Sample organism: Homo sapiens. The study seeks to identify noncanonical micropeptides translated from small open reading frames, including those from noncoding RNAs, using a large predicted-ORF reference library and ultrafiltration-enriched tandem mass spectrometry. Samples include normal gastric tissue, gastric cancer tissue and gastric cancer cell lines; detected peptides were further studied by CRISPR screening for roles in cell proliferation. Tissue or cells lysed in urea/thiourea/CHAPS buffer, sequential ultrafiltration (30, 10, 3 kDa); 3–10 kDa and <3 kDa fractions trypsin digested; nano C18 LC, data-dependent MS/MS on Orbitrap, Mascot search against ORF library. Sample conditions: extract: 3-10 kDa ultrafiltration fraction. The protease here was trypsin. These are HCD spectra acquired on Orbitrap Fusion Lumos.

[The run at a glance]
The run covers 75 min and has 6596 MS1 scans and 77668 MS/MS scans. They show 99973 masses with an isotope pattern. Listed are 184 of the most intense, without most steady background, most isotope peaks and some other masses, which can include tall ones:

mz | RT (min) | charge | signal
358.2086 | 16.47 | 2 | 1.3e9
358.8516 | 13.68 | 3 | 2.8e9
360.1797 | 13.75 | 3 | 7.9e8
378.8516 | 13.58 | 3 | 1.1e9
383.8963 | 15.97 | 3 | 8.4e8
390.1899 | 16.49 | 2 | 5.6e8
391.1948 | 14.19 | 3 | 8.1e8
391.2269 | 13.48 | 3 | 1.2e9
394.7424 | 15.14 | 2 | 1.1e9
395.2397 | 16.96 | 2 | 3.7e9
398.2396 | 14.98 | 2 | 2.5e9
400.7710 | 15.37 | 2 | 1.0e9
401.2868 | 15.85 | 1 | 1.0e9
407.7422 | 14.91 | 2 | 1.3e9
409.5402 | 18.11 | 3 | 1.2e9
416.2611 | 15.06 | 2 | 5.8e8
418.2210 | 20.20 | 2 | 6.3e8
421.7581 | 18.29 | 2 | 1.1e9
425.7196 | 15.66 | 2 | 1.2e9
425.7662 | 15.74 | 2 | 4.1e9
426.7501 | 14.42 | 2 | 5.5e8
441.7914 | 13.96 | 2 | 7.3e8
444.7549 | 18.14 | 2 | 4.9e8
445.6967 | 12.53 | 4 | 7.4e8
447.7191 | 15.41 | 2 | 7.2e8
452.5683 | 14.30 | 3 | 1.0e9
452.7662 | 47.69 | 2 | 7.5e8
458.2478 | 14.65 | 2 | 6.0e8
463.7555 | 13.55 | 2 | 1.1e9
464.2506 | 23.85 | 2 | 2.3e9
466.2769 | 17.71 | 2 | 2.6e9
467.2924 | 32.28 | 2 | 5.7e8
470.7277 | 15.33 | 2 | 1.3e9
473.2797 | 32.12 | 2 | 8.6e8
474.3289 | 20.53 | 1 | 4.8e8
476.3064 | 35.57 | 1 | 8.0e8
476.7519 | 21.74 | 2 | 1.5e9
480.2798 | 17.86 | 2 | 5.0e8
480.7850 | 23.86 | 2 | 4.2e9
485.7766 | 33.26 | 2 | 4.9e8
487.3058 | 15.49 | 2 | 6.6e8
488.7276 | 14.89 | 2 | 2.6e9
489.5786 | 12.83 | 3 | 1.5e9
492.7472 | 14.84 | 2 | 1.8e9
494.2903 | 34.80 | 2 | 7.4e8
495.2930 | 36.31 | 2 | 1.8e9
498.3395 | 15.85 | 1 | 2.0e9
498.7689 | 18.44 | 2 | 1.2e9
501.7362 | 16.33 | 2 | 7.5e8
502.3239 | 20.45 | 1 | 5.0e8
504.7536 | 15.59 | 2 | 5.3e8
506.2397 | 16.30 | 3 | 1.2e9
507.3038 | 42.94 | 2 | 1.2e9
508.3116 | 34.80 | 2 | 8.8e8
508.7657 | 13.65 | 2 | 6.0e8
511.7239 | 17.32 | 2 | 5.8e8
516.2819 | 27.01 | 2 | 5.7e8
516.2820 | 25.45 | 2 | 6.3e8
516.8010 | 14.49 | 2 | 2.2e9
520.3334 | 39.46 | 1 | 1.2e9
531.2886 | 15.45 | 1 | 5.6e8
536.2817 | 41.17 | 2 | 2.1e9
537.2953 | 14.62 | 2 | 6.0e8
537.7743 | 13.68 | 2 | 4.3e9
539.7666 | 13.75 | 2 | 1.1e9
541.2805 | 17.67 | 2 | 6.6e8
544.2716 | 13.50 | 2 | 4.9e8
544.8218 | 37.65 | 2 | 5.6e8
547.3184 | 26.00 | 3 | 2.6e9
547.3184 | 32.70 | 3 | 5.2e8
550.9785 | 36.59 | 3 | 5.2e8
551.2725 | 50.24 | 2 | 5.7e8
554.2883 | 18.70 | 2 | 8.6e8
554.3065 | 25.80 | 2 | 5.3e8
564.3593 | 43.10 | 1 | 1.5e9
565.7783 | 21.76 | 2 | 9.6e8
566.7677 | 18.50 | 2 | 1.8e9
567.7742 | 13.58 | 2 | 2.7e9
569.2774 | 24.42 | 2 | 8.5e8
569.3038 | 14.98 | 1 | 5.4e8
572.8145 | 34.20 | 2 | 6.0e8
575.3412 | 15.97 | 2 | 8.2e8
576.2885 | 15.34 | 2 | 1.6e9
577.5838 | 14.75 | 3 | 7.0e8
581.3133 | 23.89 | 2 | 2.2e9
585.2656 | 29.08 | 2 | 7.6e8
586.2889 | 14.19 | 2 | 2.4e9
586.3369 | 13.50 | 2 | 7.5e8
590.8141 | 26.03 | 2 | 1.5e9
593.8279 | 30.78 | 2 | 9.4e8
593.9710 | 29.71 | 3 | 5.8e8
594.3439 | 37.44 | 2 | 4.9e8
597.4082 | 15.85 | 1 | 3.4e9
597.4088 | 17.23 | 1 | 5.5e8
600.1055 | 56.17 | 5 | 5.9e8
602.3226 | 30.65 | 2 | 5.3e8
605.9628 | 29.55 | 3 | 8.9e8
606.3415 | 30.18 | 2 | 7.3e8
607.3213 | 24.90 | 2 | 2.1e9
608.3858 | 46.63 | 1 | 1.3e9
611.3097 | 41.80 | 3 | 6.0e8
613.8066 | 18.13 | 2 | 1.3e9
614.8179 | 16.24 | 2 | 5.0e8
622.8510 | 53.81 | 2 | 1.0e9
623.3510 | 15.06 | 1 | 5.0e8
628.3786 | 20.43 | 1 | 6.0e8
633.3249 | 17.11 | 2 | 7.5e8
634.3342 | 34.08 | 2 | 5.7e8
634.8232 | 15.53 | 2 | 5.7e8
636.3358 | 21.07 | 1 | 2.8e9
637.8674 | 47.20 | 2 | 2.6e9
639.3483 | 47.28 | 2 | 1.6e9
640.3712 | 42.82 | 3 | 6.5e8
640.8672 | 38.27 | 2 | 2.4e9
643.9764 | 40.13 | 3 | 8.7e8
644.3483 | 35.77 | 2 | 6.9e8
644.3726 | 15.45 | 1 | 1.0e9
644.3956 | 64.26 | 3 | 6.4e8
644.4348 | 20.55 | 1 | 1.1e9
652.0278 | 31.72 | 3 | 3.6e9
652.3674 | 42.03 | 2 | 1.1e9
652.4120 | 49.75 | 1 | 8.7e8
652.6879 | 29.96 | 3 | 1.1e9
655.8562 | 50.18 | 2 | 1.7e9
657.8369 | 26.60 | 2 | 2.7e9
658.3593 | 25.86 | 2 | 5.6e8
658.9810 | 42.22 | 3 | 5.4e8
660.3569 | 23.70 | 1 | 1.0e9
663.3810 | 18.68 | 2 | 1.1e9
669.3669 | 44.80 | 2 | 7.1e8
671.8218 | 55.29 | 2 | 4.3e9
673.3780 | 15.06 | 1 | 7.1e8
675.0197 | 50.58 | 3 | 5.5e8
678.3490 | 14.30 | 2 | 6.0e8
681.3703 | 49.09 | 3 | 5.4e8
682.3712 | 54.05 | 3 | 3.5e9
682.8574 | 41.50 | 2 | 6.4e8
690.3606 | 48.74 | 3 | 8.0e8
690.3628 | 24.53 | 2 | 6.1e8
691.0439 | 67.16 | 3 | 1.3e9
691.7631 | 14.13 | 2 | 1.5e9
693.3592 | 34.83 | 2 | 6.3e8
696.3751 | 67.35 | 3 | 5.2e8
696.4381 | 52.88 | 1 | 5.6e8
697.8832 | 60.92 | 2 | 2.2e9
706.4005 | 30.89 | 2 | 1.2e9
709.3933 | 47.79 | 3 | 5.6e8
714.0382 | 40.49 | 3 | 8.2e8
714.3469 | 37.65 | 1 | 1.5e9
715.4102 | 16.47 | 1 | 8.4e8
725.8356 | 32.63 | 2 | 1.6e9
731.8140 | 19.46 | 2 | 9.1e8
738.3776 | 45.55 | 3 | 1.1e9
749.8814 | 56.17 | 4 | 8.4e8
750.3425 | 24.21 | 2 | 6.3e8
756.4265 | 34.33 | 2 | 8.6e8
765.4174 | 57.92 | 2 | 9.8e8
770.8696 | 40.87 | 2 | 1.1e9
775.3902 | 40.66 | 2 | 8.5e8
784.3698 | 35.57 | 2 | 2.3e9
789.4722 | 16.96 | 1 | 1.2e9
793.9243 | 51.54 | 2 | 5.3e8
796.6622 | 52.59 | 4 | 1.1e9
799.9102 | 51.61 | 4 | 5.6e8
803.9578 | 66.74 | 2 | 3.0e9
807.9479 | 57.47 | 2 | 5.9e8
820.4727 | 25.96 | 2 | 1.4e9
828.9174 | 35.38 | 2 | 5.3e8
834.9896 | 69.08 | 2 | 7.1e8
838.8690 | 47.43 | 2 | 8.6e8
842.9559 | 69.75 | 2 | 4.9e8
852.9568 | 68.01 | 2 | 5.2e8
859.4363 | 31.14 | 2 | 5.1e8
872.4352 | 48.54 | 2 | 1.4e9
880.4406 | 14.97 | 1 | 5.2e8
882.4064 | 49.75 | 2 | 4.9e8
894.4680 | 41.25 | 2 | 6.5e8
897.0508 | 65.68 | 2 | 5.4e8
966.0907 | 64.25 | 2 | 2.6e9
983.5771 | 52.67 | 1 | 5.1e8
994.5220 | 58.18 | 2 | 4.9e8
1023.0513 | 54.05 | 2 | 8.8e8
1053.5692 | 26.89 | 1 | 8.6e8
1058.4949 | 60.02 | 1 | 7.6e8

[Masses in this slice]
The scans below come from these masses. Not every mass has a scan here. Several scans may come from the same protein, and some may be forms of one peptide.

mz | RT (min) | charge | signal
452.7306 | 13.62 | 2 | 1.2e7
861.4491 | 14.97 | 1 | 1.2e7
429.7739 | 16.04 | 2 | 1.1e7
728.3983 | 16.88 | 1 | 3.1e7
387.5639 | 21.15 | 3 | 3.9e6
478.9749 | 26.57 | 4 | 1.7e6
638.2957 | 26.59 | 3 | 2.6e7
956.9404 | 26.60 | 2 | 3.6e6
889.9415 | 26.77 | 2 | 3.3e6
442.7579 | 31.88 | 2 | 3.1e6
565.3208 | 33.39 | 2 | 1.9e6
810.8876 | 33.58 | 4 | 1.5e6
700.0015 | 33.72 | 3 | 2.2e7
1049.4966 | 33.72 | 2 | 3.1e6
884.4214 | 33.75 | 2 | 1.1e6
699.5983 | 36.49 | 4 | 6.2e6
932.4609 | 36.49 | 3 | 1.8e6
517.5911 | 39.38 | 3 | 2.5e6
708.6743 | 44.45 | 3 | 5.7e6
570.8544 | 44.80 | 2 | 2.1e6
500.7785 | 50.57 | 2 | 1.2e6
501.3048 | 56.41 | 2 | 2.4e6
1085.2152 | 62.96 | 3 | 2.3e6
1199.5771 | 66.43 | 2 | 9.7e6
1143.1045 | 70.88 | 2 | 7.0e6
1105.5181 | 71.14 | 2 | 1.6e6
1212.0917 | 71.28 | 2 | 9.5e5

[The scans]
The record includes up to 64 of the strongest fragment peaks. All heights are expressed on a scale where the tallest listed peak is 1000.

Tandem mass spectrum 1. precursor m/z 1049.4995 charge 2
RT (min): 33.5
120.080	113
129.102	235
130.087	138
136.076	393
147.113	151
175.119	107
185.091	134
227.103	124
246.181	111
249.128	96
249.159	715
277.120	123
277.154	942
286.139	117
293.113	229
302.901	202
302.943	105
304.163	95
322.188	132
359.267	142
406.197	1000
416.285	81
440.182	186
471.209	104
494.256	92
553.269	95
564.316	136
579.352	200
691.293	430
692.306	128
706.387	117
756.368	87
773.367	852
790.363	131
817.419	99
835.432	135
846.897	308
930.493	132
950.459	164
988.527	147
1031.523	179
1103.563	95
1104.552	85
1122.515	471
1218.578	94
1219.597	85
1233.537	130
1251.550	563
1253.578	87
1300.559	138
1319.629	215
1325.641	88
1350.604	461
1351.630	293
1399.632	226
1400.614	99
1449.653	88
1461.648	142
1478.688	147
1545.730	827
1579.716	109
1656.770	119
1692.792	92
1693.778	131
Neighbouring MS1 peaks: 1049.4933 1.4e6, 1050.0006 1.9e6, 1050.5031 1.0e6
What it could be:
1. IYEFPETDDEEENKLVK - 99%
Protein: Septin-7 (SEPTIN7, Q16181)
Fragment assignments: [(120.080, "Imm-F"), (129.102, "y1-H2O"), (130.087, "y1-NH3"), (136.076, "Imm-Y"), (147.113, "y1"), (227.103, "int(PE)"), (246.181, "y2"), (249.159, "a2"), (277.120, "int(EF)"), (277.154, "b2"), (293.113, "int(YE)"), (359.267, "y3"), (406.197, "b3"), (440.182, "int(YEF)"), (553.269, "b4"), (773.367, "y13(2+)"), (846.897, "y14(2+)"), (988.527, "y8"), (1103.563, "y9"), (1218.578, "y10"), (1319.629, "y11"), (1545.730, "y13"), (1692.792, "y14")]

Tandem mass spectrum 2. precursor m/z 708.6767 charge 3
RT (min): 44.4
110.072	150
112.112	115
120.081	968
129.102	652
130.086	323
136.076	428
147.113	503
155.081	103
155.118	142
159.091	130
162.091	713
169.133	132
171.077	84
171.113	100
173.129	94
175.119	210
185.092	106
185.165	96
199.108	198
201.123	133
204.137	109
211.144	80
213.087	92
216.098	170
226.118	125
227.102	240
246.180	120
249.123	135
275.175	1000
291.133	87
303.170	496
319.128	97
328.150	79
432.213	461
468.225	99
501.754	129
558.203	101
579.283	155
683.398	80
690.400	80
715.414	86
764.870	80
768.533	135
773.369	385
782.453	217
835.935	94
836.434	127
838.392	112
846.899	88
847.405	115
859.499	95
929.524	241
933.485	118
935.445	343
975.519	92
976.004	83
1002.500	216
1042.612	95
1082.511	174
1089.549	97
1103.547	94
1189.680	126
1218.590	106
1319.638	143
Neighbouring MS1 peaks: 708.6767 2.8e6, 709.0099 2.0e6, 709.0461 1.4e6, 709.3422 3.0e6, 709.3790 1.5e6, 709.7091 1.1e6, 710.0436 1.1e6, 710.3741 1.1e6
Compared with scan 1, the neutral mass is about 26.02 Da heavier. Shared peaks include that scan's y1, y2, y9, y10, y11, y13(2+) and y14(2+). Moved by the same mass: that scan's b2 to 303.170, b3 to 432.213, b4 to 579.283.
What it could be:
1. [+26.0157]-IYEFPETDDEEENKLVK - 90%
Protein: Septin-7 (SEPTIN7, Q16181)
Fragment assignments: [(112.112, "a1"), (120.081, "Imm-F"), (129.102, "y1-H2O"), (130.086, "y1-NH3"), (136.076, "Imm-Y"), (147.113, "y1"), (199.108, "int(PE-CO)"), (227.102, "int(PE)"), (246.180, "y2"), (275.175, "a2"), (303.170, "b2"), (328.150, "int(PET)"), (432.213, "b3"), (558.203, "int(PETDD)"), (579.283, "b4"), (773.369, "y13(2+)"), (838.392, "y14-NH3(2+)"), (846.899, "y14(2+)"), (847.405, "y14(2+) iso1"), (859.499, "y7"), (1103.547, "y9"), (1218.590, "y10"), (1319.638, "y11")]

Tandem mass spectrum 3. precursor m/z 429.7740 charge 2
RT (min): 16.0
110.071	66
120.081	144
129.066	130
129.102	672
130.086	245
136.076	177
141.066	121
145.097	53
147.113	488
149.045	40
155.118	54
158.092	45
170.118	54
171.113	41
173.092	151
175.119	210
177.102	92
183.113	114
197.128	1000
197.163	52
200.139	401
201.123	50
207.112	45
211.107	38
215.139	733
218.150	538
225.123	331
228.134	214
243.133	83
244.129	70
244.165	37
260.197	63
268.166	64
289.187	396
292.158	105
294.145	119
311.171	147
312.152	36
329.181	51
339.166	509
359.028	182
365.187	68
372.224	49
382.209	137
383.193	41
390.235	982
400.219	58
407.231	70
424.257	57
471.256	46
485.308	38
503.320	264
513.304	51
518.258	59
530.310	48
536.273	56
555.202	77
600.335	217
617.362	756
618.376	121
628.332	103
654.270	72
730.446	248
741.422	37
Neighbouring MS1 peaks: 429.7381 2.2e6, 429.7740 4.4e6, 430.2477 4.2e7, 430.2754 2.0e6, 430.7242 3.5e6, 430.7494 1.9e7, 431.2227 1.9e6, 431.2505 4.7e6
What it could be:
1. [+42.0106]-LSSIRLK - 20%
2. KLSALQAK - 10%
3. KLSELLR - 5%
4. something else - 65%
Different peptides fit this precursor.
Protein: Ankyrin-3 (ANK3, Q12955), if the peptide is right
Fragment assignments under the best match: [(129.102, "y1-H2O"), (130.086, "y1-NH3"), (147.113, "y1"), (215.139, "a2"), (225.123, "b2-H2O"), (243.133, "b2"), (260.197, "y2"), (312.152, "b3-H2O")]

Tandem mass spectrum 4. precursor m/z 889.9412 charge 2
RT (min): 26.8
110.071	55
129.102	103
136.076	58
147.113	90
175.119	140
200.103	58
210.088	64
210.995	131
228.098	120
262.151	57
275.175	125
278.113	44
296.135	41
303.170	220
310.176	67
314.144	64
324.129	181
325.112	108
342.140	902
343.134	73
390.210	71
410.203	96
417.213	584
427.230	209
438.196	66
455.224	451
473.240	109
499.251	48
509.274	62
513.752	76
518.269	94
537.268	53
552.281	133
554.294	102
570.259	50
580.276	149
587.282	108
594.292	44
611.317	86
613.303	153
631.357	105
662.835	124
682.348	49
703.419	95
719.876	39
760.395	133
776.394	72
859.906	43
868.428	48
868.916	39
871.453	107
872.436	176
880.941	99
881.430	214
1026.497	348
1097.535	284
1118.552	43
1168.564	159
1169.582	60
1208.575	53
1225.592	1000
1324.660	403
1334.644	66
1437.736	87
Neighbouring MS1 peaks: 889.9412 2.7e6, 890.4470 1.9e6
What it could be:
1. KGSPSAQSFEELQSQR - 90%
Protein: Twist-related protein 2 (TWIST2, Q8WVJ9)
Fragment assignments: [(175.119, "y1"), (390.210, "y3"), (518.269, "y4"), (631.357, "y5"), (760.395, "y6"), (880.941, "p-H2O(2+)"), (881.430, "p-NH3(2+)")]

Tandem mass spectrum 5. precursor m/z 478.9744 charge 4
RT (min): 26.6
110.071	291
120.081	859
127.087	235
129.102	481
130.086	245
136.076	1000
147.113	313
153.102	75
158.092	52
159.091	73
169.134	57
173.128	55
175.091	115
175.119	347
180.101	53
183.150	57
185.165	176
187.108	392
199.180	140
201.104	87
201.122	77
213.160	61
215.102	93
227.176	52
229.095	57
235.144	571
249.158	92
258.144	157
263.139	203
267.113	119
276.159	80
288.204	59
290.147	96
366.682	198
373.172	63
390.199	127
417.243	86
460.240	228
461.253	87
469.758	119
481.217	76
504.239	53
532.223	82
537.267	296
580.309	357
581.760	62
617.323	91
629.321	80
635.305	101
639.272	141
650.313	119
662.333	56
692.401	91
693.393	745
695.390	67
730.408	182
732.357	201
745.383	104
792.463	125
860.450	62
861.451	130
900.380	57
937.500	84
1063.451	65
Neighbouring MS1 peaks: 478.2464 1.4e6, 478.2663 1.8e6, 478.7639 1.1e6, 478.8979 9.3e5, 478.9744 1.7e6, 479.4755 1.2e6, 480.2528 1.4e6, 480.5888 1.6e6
What it could be:
1. DVYKEHFQDDVFNEK - 99%
Protein: Nicotinamide phosphoribosyltransferase (NAMPT, P43490)
Fragment assignments: [(110.071, "Imm-H"), (120.081, "Imm-F"), (129.102, "y1-H2O"), (130.086, "y1-NH3"), (136.076, "Imm-Y"), (147.113, "y1"), (187.108, "a2"), (215.102, "b2"), (258.144, "y2-H2O"), (276.159, "y2"), (373.172, "y3-NH3"), (390.199, "y3"), (537.267, "y4"), (581.760, "b9(2+)"), (635.305, "b5"), (639.272, "b10(2+)")]

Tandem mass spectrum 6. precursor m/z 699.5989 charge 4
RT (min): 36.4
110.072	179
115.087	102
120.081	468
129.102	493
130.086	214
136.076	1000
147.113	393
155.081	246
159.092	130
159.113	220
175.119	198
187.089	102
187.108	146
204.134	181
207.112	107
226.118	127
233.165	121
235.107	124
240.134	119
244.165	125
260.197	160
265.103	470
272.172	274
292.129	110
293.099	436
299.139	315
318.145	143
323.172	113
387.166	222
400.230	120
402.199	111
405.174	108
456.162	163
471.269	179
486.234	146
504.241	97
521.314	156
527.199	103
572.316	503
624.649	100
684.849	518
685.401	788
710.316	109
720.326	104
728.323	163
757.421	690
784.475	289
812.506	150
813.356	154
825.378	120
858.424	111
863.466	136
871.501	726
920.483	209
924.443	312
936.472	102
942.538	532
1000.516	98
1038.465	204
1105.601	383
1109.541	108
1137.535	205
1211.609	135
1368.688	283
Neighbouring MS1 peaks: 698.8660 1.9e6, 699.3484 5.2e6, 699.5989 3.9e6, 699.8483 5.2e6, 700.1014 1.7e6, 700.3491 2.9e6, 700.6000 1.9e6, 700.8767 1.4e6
What it could be:
1. YYGTKDPVPGYSVPAAEHSTITAWGK - 90%
Protein: Nicotinamide phosphoribosyltransferase (NAMPT, P43490)
Fragment assignments: [(110.072, "Imm-H"), (129.102, "y1-H2O"), (130.086, "y1-NH3"), (136.076, "Imm-Y"), (147.113, "y1"), (159.092, "Imm-W"), (187.108, "y2-NH3"), (204.134, "y2"), (240.134, "int(PAA)"), (299.139, "a2"), (318.145, "int(PGY)"), (402.199, "int(GTKD)"), (405.174, "int(PGYS)"), (504.241, "int(PGYSV)"), (624.649, "y18(3+)"), (684.849, "y13(2+)"), (710.316, "b6-H2O"), (728.323, "b6"), (825.378, "b7"), (863.466, "y8"), (924.443, "b8"), (936.472, "y18(2+)"), (1000.516, "y9"), (1368.688, "y13")]

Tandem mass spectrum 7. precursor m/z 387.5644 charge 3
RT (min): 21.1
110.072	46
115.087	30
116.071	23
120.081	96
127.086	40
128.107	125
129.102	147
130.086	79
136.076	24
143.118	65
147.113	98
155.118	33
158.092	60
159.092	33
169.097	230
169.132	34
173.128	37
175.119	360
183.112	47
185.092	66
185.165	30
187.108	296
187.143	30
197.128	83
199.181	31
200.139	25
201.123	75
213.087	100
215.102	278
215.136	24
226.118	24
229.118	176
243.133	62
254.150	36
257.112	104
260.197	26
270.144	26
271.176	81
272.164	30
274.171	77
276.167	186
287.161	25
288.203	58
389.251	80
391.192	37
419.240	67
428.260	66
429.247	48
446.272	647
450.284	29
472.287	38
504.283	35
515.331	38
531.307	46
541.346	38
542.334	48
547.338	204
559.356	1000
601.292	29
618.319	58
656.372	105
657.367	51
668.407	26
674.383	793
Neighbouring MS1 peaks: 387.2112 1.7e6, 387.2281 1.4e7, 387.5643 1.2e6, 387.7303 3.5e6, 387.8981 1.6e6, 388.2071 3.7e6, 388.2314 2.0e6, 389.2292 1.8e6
What it could be: not identified

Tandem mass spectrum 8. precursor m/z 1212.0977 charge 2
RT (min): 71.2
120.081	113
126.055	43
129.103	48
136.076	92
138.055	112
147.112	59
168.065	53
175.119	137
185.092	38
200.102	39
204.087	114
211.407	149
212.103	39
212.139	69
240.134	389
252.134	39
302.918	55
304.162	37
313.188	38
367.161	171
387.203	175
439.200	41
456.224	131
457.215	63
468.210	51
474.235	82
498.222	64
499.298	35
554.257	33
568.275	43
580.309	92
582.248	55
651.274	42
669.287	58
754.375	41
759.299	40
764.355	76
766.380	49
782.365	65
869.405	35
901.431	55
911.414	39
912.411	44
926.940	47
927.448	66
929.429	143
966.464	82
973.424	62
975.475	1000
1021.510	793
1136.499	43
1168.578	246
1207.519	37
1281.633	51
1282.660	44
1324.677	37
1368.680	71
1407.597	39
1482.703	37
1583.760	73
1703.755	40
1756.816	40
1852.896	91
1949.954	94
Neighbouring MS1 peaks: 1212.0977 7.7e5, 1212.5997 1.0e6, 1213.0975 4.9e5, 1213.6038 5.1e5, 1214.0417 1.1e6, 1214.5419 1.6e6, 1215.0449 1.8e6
What it could be:
1. [+26.0157]-VNFSPPGDTNSLFPGTWYLER - 85%
2. something else - 15%
Protein: Hydroxymethylglutaryl-CoA synthase, mitochondrial (HMGCS2, P54868)
Fragment assignments: [(120.081, "Imm-F"), (136.076, "Imm-Y"), (175.119, "y1"), (185.092, "int(SP)"), (212.139, "a2"), (240.134, "b2"), (252.134, "int(PPG)"), (304.162, "y2"), (367.161, "int(PPGD)"), (387.203, "b3"), (456.224, "b4-H2O"), (468.210, "int(PPGDT)"), (474.235, "b4"), (554.257, "b5-NH3"), (580.309, "y4"), (582.248, "int(PPGDTN)"), (926.940, "y16(2+)"), (927.448, "y16(2+) iso1"), (966.464, "y17-H2O(2+)"), (975.475, "y17(2+)"), (1021.510, "y8"), (1168.578, "y9"), (1482.703, "b14-NH3"), (1852.896, "y16"), (1949.954, "y17")]

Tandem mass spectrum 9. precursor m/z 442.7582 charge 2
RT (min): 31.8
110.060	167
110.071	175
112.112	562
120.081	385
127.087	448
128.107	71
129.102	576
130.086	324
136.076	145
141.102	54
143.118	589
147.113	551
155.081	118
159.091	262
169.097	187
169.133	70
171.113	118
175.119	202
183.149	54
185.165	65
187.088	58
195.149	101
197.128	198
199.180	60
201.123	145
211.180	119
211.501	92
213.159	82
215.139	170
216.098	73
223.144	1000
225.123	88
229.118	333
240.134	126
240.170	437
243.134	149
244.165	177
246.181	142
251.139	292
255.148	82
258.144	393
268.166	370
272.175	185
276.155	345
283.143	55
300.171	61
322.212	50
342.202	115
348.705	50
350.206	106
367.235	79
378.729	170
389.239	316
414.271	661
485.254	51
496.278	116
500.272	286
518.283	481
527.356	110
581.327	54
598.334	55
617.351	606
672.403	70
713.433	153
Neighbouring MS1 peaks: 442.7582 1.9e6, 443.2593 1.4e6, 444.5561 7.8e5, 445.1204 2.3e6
What it could be:
1. [+26.0157]-QLVEIEK - 90%
Protein: Haptoglobin (HP, P00738) (or a close relative)
Fragment assignments: [(127.087, "a1"), (129.102, "y1-H2O"), (130.086, "y1-NH3"), (147.113, "y1"), (155.081, "b1"), (240.170, "a2"), (251.139, "b2-NH3"), (258.144, "y2-H2O"), (268.166, "b2"), (276.155, "y2"), (300.171, "y5-H2O(2+)"), (342.202, "int(LVE)"), (350.206, "b3-NH3"), (367.235, "b3"), (389.239, "y3"), (496.278, "b4"), (500.272, "y4-H2O"), (518.283, "y4"), (617.351, "y5")]

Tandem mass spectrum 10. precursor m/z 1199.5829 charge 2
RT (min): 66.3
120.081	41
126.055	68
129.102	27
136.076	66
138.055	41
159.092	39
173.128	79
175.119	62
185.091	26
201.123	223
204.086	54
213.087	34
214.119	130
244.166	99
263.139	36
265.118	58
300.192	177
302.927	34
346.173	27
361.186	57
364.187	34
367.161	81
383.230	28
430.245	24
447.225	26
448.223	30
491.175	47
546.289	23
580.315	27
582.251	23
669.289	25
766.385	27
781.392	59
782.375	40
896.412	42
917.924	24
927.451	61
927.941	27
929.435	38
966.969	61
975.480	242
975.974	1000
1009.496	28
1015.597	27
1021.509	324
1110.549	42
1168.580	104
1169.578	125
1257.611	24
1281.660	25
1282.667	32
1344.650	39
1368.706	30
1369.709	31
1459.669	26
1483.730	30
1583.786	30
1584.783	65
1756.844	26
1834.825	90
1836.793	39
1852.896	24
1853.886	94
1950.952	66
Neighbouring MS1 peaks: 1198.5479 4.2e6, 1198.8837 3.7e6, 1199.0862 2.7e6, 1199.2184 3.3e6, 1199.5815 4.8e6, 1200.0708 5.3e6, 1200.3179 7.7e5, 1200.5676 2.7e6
Against scan 8, this peptide measures about 25.03 Da lighter. The peaks in common include that scan's y1, y4, y8 and y9.
What it could be:
1. VNFSPPGDTN[+0.9840]SLFPGTWYLER - 85%
2. something else - 15%
Protein: Hydroxymethylglutaryl-CoA synthase, mitochondrial (HMGCS2, P54868)
Fragment assignments: [(120.081, "Imm-F"), (136.076, "Imm-Y"), (159.092, "Imm-W"), (173.128, "int(SL-CO)"), (175.119, "y1"), (201.123, "int(SL)"), (214.119, "b2"), (361.186, "b3"), (448.223, "b4"), (580.315, "y4"), (766.385, "y5"), (927.451, "y16(2+)"), (966.969, "y17-H2O(2+)"), (975.974, "y17(2+)"), (1021.509, "y8"), (1168.580, "y9"), (1169.578, "y9 iso1"), (1281.660, "y10"), (1282.667, "y10 iso1"), (1368.706, "y11"), (1369.709, "y11 iso1"), (1483.730, "y12"), (1584.783, "y13"), (1756.844, "y15"), (1853.886, "y16"), (1950.952, "y17")]

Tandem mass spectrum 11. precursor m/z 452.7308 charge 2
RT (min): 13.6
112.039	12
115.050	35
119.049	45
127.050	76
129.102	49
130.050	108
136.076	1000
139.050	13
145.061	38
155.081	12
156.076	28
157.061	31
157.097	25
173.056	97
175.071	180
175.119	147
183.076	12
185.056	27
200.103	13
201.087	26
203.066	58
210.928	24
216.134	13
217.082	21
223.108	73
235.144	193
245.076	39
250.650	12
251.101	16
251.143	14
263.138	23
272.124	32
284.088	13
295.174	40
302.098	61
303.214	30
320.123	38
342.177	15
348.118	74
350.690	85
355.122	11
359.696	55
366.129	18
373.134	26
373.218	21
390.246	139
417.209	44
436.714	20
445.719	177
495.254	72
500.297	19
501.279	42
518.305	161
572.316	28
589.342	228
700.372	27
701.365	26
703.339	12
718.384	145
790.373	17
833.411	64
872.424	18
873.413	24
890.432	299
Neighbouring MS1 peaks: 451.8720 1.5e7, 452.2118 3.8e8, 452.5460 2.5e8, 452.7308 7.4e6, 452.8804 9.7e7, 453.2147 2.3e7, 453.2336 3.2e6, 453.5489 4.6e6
What it could be:
1. EADAVFPR - 95%
Protein: MARVEL domain-containing protein 2 (MARVELD2, Q8N4S9)
Fragment assignments: [(175.119, "y1"), (183.076, "b2-H2O"), (201.087, "b2"), (251.143, "y4-NH3(2+)"), (295.174, "y5(2+)"), (500.297, "y4-H2O"), (501.279, "y4-NH3"), (518.305, "y4"), (572.316, "y5-NH3"), (589.342, "y5")]

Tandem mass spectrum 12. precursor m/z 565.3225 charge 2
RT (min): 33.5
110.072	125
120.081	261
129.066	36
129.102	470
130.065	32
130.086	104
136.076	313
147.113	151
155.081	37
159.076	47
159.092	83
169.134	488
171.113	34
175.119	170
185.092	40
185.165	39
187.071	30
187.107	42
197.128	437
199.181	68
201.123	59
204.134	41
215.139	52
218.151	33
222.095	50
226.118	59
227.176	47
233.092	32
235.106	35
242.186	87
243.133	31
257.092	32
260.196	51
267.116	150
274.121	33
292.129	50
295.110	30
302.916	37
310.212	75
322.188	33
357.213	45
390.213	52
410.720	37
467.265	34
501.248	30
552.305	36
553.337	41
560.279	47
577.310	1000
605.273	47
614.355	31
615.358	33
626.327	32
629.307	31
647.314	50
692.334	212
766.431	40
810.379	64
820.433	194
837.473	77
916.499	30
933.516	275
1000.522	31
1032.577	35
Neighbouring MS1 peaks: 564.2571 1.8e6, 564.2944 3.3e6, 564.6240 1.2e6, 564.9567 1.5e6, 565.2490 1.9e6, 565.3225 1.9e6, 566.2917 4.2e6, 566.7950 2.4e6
What it could be:
1. PVLKDPASFR - 99%
Protein: Adenine phosphoribosyltransferase (APRT, P07741)
Fragment assignments: [(120.081, "Imm-F"), (159.076, "int(AS)"), (169.134, "a2"), (175.119, "y1"), (197.128, "b2"), (235.106, "int(SF)"), (242.186, "int(LK)"), (310.212, "b3"), (322.188, "y2"), (357.213, "int(LKD)"), (410.720, "y7(2+)"), (467.265, "y8(2+)"), (553.337, "b5"), (560.279, "y5-NH3"), (577.310, "y5"), (692.334, "y6"), (820.433, "y7"), (933.516, "y8"), (1032.577, "y9")]

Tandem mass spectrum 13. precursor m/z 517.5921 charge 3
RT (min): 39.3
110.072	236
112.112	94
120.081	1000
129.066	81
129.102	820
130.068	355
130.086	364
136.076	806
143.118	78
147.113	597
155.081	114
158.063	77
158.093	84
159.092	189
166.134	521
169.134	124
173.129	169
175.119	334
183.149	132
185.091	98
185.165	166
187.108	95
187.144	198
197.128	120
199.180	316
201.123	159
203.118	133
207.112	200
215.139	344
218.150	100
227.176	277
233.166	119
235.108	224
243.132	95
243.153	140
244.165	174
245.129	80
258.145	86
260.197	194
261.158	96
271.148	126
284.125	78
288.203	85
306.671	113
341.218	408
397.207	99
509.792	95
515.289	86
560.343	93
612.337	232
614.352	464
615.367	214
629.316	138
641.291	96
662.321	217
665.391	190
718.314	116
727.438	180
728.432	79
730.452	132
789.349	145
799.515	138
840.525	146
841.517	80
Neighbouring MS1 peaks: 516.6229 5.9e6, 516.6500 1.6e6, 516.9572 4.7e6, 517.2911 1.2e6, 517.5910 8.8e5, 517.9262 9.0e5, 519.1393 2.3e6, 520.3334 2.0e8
What it could be:
1. [+26.0157]-MLFKDDYPSSPPK - 90%
Protein: SUMO-conjugating enzyme UBC9 (UBE2I, P63279)
Fragment assignments: [(120.081, "Imm-F"), (129.102, "y1-H2O"), (130.068, "a1"), (130.086, "y1-NH3"), (136.076, "Imm-Y"), (147.113, "y1"), (158.063, "b1"), (243.153, "a2"), (244.165, "y2"), (258.145, "y5(2+)"), (271.148, "b2"), (306.671, "y6(2+)"), (341.218, "y3"), (612.337, "y6")]

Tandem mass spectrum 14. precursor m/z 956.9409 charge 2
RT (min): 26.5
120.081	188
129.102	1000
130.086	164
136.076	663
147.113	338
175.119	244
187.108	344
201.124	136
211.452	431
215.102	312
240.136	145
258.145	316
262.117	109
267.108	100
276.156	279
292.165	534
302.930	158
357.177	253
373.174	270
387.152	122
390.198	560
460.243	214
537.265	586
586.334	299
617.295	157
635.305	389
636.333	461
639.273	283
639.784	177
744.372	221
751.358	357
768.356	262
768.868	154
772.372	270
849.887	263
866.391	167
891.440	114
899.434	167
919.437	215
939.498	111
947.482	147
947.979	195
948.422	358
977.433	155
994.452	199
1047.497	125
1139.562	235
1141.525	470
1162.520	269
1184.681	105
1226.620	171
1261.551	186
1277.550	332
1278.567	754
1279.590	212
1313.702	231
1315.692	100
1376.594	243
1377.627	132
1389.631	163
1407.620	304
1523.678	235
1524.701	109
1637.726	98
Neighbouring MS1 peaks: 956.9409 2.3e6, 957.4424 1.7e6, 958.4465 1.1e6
Same neutral mass as scan 5, in a different charge state and at about the same time. Recurring here: scan 5's b2, b5, b10(2+), y1, y2, y3 and y4.
What it could be:
1. DVYKEHFQDDVFNEK - 99%
Protein: Nicotinamide phosphoribosyltransferase (NAMPT, P43490)
Fragment assignments: [(120.081, "Imm-F"), (129.102, "y1-H2O"), (130.086, "y1-NH3"), (136.076, "Imm-Y"), (147.113, "y1"), (187.108, "a2"), (215.102, "b2"), (258.145, "y2-H2O"), (262.117, "int(FN)"), (267.108, "int(EH)"), (276.156, "y2"), (292.165, "int(YK)"), (373.174, "y3-NH3"), (390.198, "y3"), (537.265, "y4"), (617.295, "b5-H2O"), (635.305, "b5"), (636.333, "y5"), (639.273, "b10(2+)"), (639.784, "y10(2+)"), (744.372, "a6"), (751.358, "y6"), (768.356, "y12(2+)"), (772.372, "b6"), (849.887, "y13(2+)"), (866.391, "y7"), (891.440, "a7"), (899.434, "y14(2+)"), (919.437, "b7"), (948.422, "p-NH3(2+)"), (977.433, "y8-NH3"), (994.452, "y8"), (1047.497, "b8"), (1141.525, "y9"), (1162.520, "b9"), (1261.551, "y10-NH3"), (1277.550, "b10"), (1278.567, "y10"), (1376.594, "b11"), (1389.631, "y11-H2O"), (1407.620, "y11"), (1523.678, "b12"), (1637.726, "b13")]

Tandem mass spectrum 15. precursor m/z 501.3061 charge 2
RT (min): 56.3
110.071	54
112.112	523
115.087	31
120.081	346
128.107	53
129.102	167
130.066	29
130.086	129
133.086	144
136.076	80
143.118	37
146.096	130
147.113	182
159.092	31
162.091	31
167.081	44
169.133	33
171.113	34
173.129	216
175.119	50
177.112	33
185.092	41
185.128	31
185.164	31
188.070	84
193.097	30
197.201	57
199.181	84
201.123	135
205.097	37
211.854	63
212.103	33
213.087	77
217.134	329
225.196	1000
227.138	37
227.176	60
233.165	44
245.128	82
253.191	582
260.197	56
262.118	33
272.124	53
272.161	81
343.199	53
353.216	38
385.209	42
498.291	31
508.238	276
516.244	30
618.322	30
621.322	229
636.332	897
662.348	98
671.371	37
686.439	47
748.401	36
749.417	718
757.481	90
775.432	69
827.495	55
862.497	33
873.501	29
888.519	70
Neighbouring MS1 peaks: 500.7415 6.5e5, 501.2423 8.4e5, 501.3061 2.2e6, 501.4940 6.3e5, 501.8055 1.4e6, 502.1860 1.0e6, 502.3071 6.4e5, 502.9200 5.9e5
What it could be:
1. [+26.0157]-AFAEALLLK - 70%
2. something else - 30%
Protein: 15-hydroxyprostaglandin dehydrogenase [NAD(+)] (HPGD, P15428), if the peptide is right
Fragment assignments: [(120.081, "Imm-F"), (129.102, "y1-H2O"), (130.086, "y1-NH3"), (147.113, "y1"), (217.134, "a2"), (245.128, "b2"), (260.197, "y2"), (516.244, "b5"), (686.439, "y6"), (757.481, "y7")]

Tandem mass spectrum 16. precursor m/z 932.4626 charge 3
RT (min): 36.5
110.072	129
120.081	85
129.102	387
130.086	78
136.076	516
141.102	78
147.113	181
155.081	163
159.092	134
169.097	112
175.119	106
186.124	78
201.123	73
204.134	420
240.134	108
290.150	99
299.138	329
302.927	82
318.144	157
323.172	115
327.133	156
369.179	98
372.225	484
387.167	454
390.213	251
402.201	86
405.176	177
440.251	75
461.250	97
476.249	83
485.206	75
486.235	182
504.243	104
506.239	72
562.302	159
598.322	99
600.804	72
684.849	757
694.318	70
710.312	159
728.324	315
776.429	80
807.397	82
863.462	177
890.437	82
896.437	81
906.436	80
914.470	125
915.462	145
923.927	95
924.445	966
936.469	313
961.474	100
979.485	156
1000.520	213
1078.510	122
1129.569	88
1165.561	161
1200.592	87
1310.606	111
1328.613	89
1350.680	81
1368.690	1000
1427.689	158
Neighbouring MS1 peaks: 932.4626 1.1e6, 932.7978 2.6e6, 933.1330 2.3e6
The same neutral mass as scan 6, in a different charge state and at about the same time. Recurring here: scan 6's b8, y1, y2, y8, y9, y13, y13(2+) and y18(2+).
What it could be:
1. YYGTKDPVPGYSVPAAEHSTITAWGK - 99%
Protein: Nicotinamide phosphoribosyltransferase (NAMPT, P43490)
Fragment assignments: [(110.072, "Imm-H"), (129.102, "y1-H2O"), (130.086, "y1-NH3"), (136.076, "Imm-Y"), (141.102, "int(PA-CO)"), (147.113, "y1"), (155.081, "int(PG)"), (159.092, "Imm-W"), (169.097, "int(PA)"), (186.124, "y2-H2O"), (204.134, "y2"), (240.134, "int(PAA)"), (299.138, "a2"), (318.144, "int(PGY)"), (327.133, "b2"), (369.179, "int(PAAE)"), (390.213, "y3"), (402.201, "int(GTKD)"), (405.176, "int(PGYS)"), (440.251, "int(KDPV)"), (461.250, "y4"), (485.206, "b4"), (504.243, "int(PGYSV)"), (506.239, "int(PAAEH)"), (562.302, "y5"), (600.804, "y11(2+)"), (684.849, "y13(2+)"), (710.312, "b6-H2O"), (728.324, "b6"), (776.429, "y7"), (863.462, "y8"), (906.436, "b8-H2O"), (924.445, "b8"), (936.469, "y18(2+)"), (1000.520, "y9"), (1078.510, "b10"), (1129.569, "y10"), (1200.592, "y11"), (1310.606, "b12-H2O"), (1328.613, "b12"), (1350.680, "y13-H2O"), (1368.690, "y13"), (1427.689, "b13")]

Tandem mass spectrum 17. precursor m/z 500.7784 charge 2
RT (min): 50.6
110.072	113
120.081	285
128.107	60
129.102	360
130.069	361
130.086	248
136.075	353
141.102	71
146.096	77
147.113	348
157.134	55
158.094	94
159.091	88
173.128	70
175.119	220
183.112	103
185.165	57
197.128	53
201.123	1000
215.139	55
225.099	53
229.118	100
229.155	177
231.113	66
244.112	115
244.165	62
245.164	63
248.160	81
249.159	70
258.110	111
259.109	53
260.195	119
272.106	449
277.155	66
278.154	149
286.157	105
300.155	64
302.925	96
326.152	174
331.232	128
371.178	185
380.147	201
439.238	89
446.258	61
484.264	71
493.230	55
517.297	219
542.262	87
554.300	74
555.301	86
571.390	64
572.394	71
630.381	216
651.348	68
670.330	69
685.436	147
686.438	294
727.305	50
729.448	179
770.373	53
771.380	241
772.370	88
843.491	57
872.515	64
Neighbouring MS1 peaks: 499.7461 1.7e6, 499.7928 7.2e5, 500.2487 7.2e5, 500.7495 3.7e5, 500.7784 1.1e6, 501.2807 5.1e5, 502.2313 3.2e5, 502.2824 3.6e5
What it could be:
1. [+26.0157]-MNVLADALK - 90%
Protein: Small ribosomal subunit protein uS8 (RPS15A, P62244)
Fragment assignments: [(129.102, "y1-H2O"), (130.069, "a1"), (130.086, "y1-NH3"), (147.113, "y1"), (244.112, "a2"), (258.110, "int(ADA)"), (260.195, "y2"), (272.106, "b2"), (300.155, "int(LAD)"), (331.232, "y3"), (371.178, "b3"), (446.258, "y4"), (484.264, "b4"), (517.297, "y5"), (555.301, "b5"), (630.381, "y6"), (670.330, "b6"), (729.448, "y7"), (843.491, "y8")]

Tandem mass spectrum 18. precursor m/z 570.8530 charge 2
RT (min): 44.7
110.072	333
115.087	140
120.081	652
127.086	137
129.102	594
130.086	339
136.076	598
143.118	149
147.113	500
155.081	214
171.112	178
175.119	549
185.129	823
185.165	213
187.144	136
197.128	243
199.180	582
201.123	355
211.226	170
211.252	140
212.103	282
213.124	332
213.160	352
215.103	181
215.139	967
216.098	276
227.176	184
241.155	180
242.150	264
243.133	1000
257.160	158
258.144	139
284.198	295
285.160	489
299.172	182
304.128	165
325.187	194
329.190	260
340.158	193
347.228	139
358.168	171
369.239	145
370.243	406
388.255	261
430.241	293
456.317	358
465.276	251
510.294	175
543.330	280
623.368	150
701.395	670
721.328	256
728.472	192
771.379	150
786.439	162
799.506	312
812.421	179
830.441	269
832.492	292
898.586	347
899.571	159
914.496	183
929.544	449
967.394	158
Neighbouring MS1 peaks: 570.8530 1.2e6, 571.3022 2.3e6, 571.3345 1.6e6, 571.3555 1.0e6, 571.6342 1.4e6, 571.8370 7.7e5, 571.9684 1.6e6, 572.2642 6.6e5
What it could be:
1. LEVANLLLQK - 99%
Protein: Ankyrin-3 (ANK3, Q12955)
Fragment assignments: [(129.102, "y1-H2O"), (130.086, "y1-NH3"), (147.113, "y1"), (215.139, "a2"), (243.133, "b2"), (257.160, "y2-H2O"), (258.144, "y2-NH3"), (299.172, "int(ANL)"), (370.243, "y3-H2O"), (388.255, "y3"), (728.472, "y6"), (799.506, "y7"), (898.586, "y8")]

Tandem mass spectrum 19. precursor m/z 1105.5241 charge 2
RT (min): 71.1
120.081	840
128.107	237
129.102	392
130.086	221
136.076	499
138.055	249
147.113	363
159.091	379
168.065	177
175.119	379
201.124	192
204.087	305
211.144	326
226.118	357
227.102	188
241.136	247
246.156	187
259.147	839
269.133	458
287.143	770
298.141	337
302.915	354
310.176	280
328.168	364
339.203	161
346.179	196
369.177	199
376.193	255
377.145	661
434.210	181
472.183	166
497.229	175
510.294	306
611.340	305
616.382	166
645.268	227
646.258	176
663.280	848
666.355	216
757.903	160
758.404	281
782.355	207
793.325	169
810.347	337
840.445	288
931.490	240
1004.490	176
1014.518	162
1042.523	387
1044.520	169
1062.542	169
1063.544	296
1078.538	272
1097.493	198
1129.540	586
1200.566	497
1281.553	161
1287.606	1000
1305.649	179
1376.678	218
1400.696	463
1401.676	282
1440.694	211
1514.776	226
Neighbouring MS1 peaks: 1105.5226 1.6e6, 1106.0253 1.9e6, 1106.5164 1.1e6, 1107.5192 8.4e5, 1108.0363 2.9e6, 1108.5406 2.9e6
What it could be:
1. [+26.0157]-LM[+15.9949]FNDFLSASSDTQTSLYK - 75%
2. something else - 25%
Protein: Hydroxymethylglutaryl-CoA synthase, mitochondrial (HMGCS2, P54868), if the peptide is right
Fragment assignments: [(120.081, "Imm-F"), (129.102, "y1-H2O"), (130.086, "y1-NH3"), (136.076, "Imm-Y"), (147.113, "y1"), (201.124, "int(LS)"), (259.147, "a2"), (269.133, "b2-H2O"), (287.143, "b2"), (310.176, "y2"), (377.145, "int(FND)"), (434.210, "b3"), (510.294, "y4"), (611.340, "y5"), (645.268, "b5-H2O"), (646.258, "b5-NH3"), (663.280, "b5"), (782.355, "a6"), (793.325, "b6-NH3"), (810.347, "b6"), (840.445, "y7"), (1129.540, "y10"), (1200.566, "y11"), (1287.606, "y12"), (1400.696, "y13")]

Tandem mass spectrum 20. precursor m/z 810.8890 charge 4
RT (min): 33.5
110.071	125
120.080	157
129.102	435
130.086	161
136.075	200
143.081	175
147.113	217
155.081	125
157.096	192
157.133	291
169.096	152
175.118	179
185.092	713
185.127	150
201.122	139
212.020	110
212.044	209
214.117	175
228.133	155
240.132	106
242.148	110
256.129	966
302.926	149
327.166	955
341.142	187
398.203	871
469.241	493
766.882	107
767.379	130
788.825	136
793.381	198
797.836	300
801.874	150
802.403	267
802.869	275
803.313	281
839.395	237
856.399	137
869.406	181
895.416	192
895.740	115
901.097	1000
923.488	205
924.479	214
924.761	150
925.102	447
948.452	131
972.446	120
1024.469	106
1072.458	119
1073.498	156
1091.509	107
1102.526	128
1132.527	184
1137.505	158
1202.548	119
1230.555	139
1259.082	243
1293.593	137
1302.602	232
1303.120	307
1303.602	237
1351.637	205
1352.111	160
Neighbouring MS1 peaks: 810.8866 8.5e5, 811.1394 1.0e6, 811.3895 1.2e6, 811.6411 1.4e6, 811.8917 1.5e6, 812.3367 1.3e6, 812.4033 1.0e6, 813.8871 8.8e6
What it could be:
1. [+42.0106]-AAAAAAAPSGGGGGGEEERLEEKSEDQDLQGLK - 90%
Protein: Isoform B of Methyl-CpG-binding protein 2 (MECP2, P51608-2)
Fragment assignments: [(129.102, "y1-H2O"), (130.086, "y1-NH3"), (143.081, "int(AA)"), (147.113, "y1"), (157.096, "a2"), (169.096, "int(AP)"), (185.092, "b2"), (214.117, "int(AAA)"), (228.133, "a3"), (240.132, "int(AAP)"), (242.148, "int(LQ)"), (256.129, "b3"), (327.166, "b4"), (398.203, "b5"), (469.241, "b6"), (895.416, "b12"), (901.097, "y26(3+)"), (924.761, "y27(3+)"), (925.102, "y27(3+) iso1"), (948.452, "y28(3+)"), (1132.527, "y10"), (1230.555, "y23(2+)"), (1259.082, "y24(2+)"), (1293.593, "y25-H2O(2+)"), (1302.602, "y25(2+)")]

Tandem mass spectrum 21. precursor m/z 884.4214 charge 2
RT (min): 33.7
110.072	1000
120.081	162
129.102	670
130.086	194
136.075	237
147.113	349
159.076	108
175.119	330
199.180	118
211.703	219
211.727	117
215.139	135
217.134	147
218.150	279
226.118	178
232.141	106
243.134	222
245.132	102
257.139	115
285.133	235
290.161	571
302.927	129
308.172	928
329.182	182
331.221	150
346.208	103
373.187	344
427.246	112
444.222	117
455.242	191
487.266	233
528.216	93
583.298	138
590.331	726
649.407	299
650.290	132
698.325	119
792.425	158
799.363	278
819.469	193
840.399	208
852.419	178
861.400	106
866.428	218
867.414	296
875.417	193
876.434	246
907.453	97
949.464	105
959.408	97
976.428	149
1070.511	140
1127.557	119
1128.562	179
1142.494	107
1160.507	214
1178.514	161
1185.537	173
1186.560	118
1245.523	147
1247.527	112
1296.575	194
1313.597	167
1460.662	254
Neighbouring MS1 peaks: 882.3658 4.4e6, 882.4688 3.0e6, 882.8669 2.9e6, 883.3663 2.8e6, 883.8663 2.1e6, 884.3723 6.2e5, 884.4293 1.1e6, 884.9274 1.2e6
What it could be:
1. GIHFQDYDTTPFQAK - 99%
Protein: 15-hydroxyprostaglandin dehydrogenase [NAD(+)] (HPGD, P15428)
Fragment assignments: [(110.072, "Imm-H"), (120.081, "Imm-F"), (129.102, "y1-H2O"), (130.086, "y1-NH3"), (136.075, "Imm-Y"), (147.113, "y1"), (218.150, "y2"), (257.139, "int(HF-CO)"), (285.133, "int(HF)"), (290.161, "b3-H2O"), (308.172, "b3"), (329.182, "y3-NH3"), (346.208, "y3"), (373.187, "int(PFQ)"), (427.246, "a4"), (444.222, "int(PFQA)"), (455.242, "b4"), (528.216, "int(HFQD)"), (583.298, "b5"), (590.331, "y5"), (698.325, "b6"), (792.425, "y7"), (799.363, "y13(2+)"), (861.400, "b7"), (875.417, "p-H2O(2+)"), (907.453, "y8"), (976.428, "b8"), (1070.511, "y9"), (1160.507, "b10-H2O"), (1178.514, "b10"), (1185.537, "y10"), (1296.575, "y11-NH3"), (1313.597, "y11"), (1460.662, "y12")]

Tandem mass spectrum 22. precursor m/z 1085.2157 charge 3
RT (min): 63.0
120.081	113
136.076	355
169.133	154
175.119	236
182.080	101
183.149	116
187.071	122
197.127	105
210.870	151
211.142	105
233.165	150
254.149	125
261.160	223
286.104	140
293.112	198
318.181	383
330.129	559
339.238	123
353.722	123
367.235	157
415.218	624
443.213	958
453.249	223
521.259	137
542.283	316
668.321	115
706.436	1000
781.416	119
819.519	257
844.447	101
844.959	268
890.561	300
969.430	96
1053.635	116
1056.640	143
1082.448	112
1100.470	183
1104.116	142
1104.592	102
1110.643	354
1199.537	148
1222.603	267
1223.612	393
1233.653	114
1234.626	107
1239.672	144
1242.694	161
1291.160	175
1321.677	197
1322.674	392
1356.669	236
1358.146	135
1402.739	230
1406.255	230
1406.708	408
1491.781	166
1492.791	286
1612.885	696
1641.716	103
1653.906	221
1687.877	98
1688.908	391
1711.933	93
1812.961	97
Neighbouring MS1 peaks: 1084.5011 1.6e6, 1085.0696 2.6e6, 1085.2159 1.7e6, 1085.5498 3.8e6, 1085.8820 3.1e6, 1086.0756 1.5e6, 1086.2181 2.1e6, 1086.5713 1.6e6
What it could be:
1. [+42.0106]-TTGIVM[+15.9949]DSGDGVTHIVPIYEGYALPHAILR - 40%
2. something else - 60%
Protein: Beta-actin-like protein 2 (ACTBL2, Q562R1), if the peptide is right
Fragment assignments: [(136.076, "Imm-Y"), (175.119, "y1"), (353.722, "y6(2+)"), (415.218, "b4"), (706.436, "y6"), (819.519, "y7"), (890.561, "y8"), (1110.643, "y10"), (1402.739, "y12"), (1612.885, "y14")]

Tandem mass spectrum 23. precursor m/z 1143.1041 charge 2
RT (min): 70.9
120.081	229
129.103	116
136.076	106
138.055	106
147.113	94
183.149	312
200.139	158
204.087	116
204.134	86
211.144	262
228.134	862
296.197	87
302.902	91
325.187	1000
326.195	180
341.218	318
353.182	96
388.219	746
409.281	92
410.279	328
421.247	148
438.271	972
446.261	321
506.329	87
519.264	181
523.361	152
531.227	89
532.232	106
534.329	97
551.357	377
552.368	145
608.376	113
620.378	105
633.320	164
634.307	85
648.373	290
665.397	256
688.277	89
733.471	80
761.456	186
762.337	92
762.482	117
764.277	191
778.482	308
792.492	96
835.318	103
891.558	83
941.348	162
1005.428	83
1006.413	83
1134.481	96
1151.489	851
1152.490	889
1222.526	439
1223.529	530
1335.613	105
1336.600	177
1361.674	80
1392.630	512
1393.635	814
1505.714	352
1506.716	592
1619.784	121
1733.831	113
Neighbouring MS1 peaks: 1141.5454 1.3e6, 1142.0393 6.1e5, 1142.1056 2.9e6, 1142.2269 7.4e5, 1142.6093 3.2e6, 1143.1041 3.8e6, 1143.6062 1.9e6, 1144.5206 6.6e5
What it could be: unidentified

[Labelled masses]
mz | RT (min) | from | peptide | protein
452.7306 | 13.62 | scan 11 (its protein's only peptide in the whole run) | EADAVFPR | MARVELD2 (rests on one peptide)
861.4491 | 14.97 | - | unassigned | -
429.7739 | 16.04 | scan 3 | [+42.0106]-LSSIRLK (only a guess) | ANK3, if the peptide is right
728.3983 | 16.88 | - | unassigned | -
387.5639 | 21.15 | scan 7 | unassigned | -
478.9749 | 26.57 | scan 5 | DVYKEHFQDDVFNEK | NAMPT
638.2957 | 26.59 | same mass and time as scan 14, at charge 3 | DVYKEHFQDDVFNEK | NAMPT
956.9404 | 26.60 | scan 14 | DVYKEHFQDDVFNEK | NAMPT
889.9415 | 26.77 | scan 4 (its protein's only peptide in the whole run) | KGSPSAQSFEELQSQR | TWIST2 (rests on one peptide)
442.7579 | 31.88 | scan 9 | [+26.0157]-QLVEIEK | HP (or a close relative)
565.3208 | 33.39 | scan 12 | PVLKDPASFR | APRT
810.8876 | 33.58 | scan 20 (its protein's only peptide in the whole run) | [+42.0106]-AAAAAAAPSGGGGGGEEERLEEKSEDQDLQGLK | MECP2 (rests on one peptide)
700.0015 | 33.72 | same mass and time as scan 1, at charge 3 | IYEFPETDDEEENKLVK | SEPTIN7
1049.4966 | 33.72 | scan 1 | IYEFPETDDEEENKLVK | SEPTIN7
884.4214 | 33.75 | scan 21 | GIHFQDYDTTPFQAK | HPGD
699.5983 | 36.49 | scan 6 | YYGTKDPVPGYSVPAAEHSTITAWGK | NAMPT
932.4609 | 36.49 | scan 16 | YYGTKDPVPGYSVPAAEHSTITAWGK | NAMPT
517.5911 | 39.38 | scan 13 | [+26.0157]-MLFKDDYPSSPPK | UBE2I
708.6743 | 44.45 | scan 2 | [+26.0157]-IYEFPETDDEEENKLVK | SEPTIN7
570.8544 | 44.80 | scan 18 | LEVANLLLQK | ANK3
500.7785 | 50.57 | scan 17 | [+26.0157]-MNVLADALK | RPS15A
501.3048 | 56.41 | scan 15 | [+26.0157]-AFAEALLLK (uncertain) | HPGD, if the peptide is right
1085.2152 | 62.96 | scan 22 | [+42.0106]-TTGIVM[+15.9949]DSGDGVTHIVPIYEGYALPHAILR (only a guess) | ACTBL2, if the peptide is right
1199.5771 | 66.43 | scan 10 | VNFSPPGDTN[+0.9840]SLFPGTWYLER | HMGCS2
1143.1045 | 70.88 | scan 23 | unassigned | -
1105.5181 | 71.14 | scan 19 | [+26.0157]-LM[+15.9949]FNDFLSASSDTQTSLYK (uncertain) | HMGCS2, if the peptide is right
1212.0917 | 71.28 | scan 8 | [+26.0157]-VNFSPPGDTNSLFPGTWYLER | HMGCS2

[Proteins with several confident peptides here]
- Scans 5, 6, 14 and 16: 2 peptides of Nicotinamide phosphoribosyltransferase (NAMPT, P43490). These scans cover residues 85-99 and 230-255 of its 491 residues.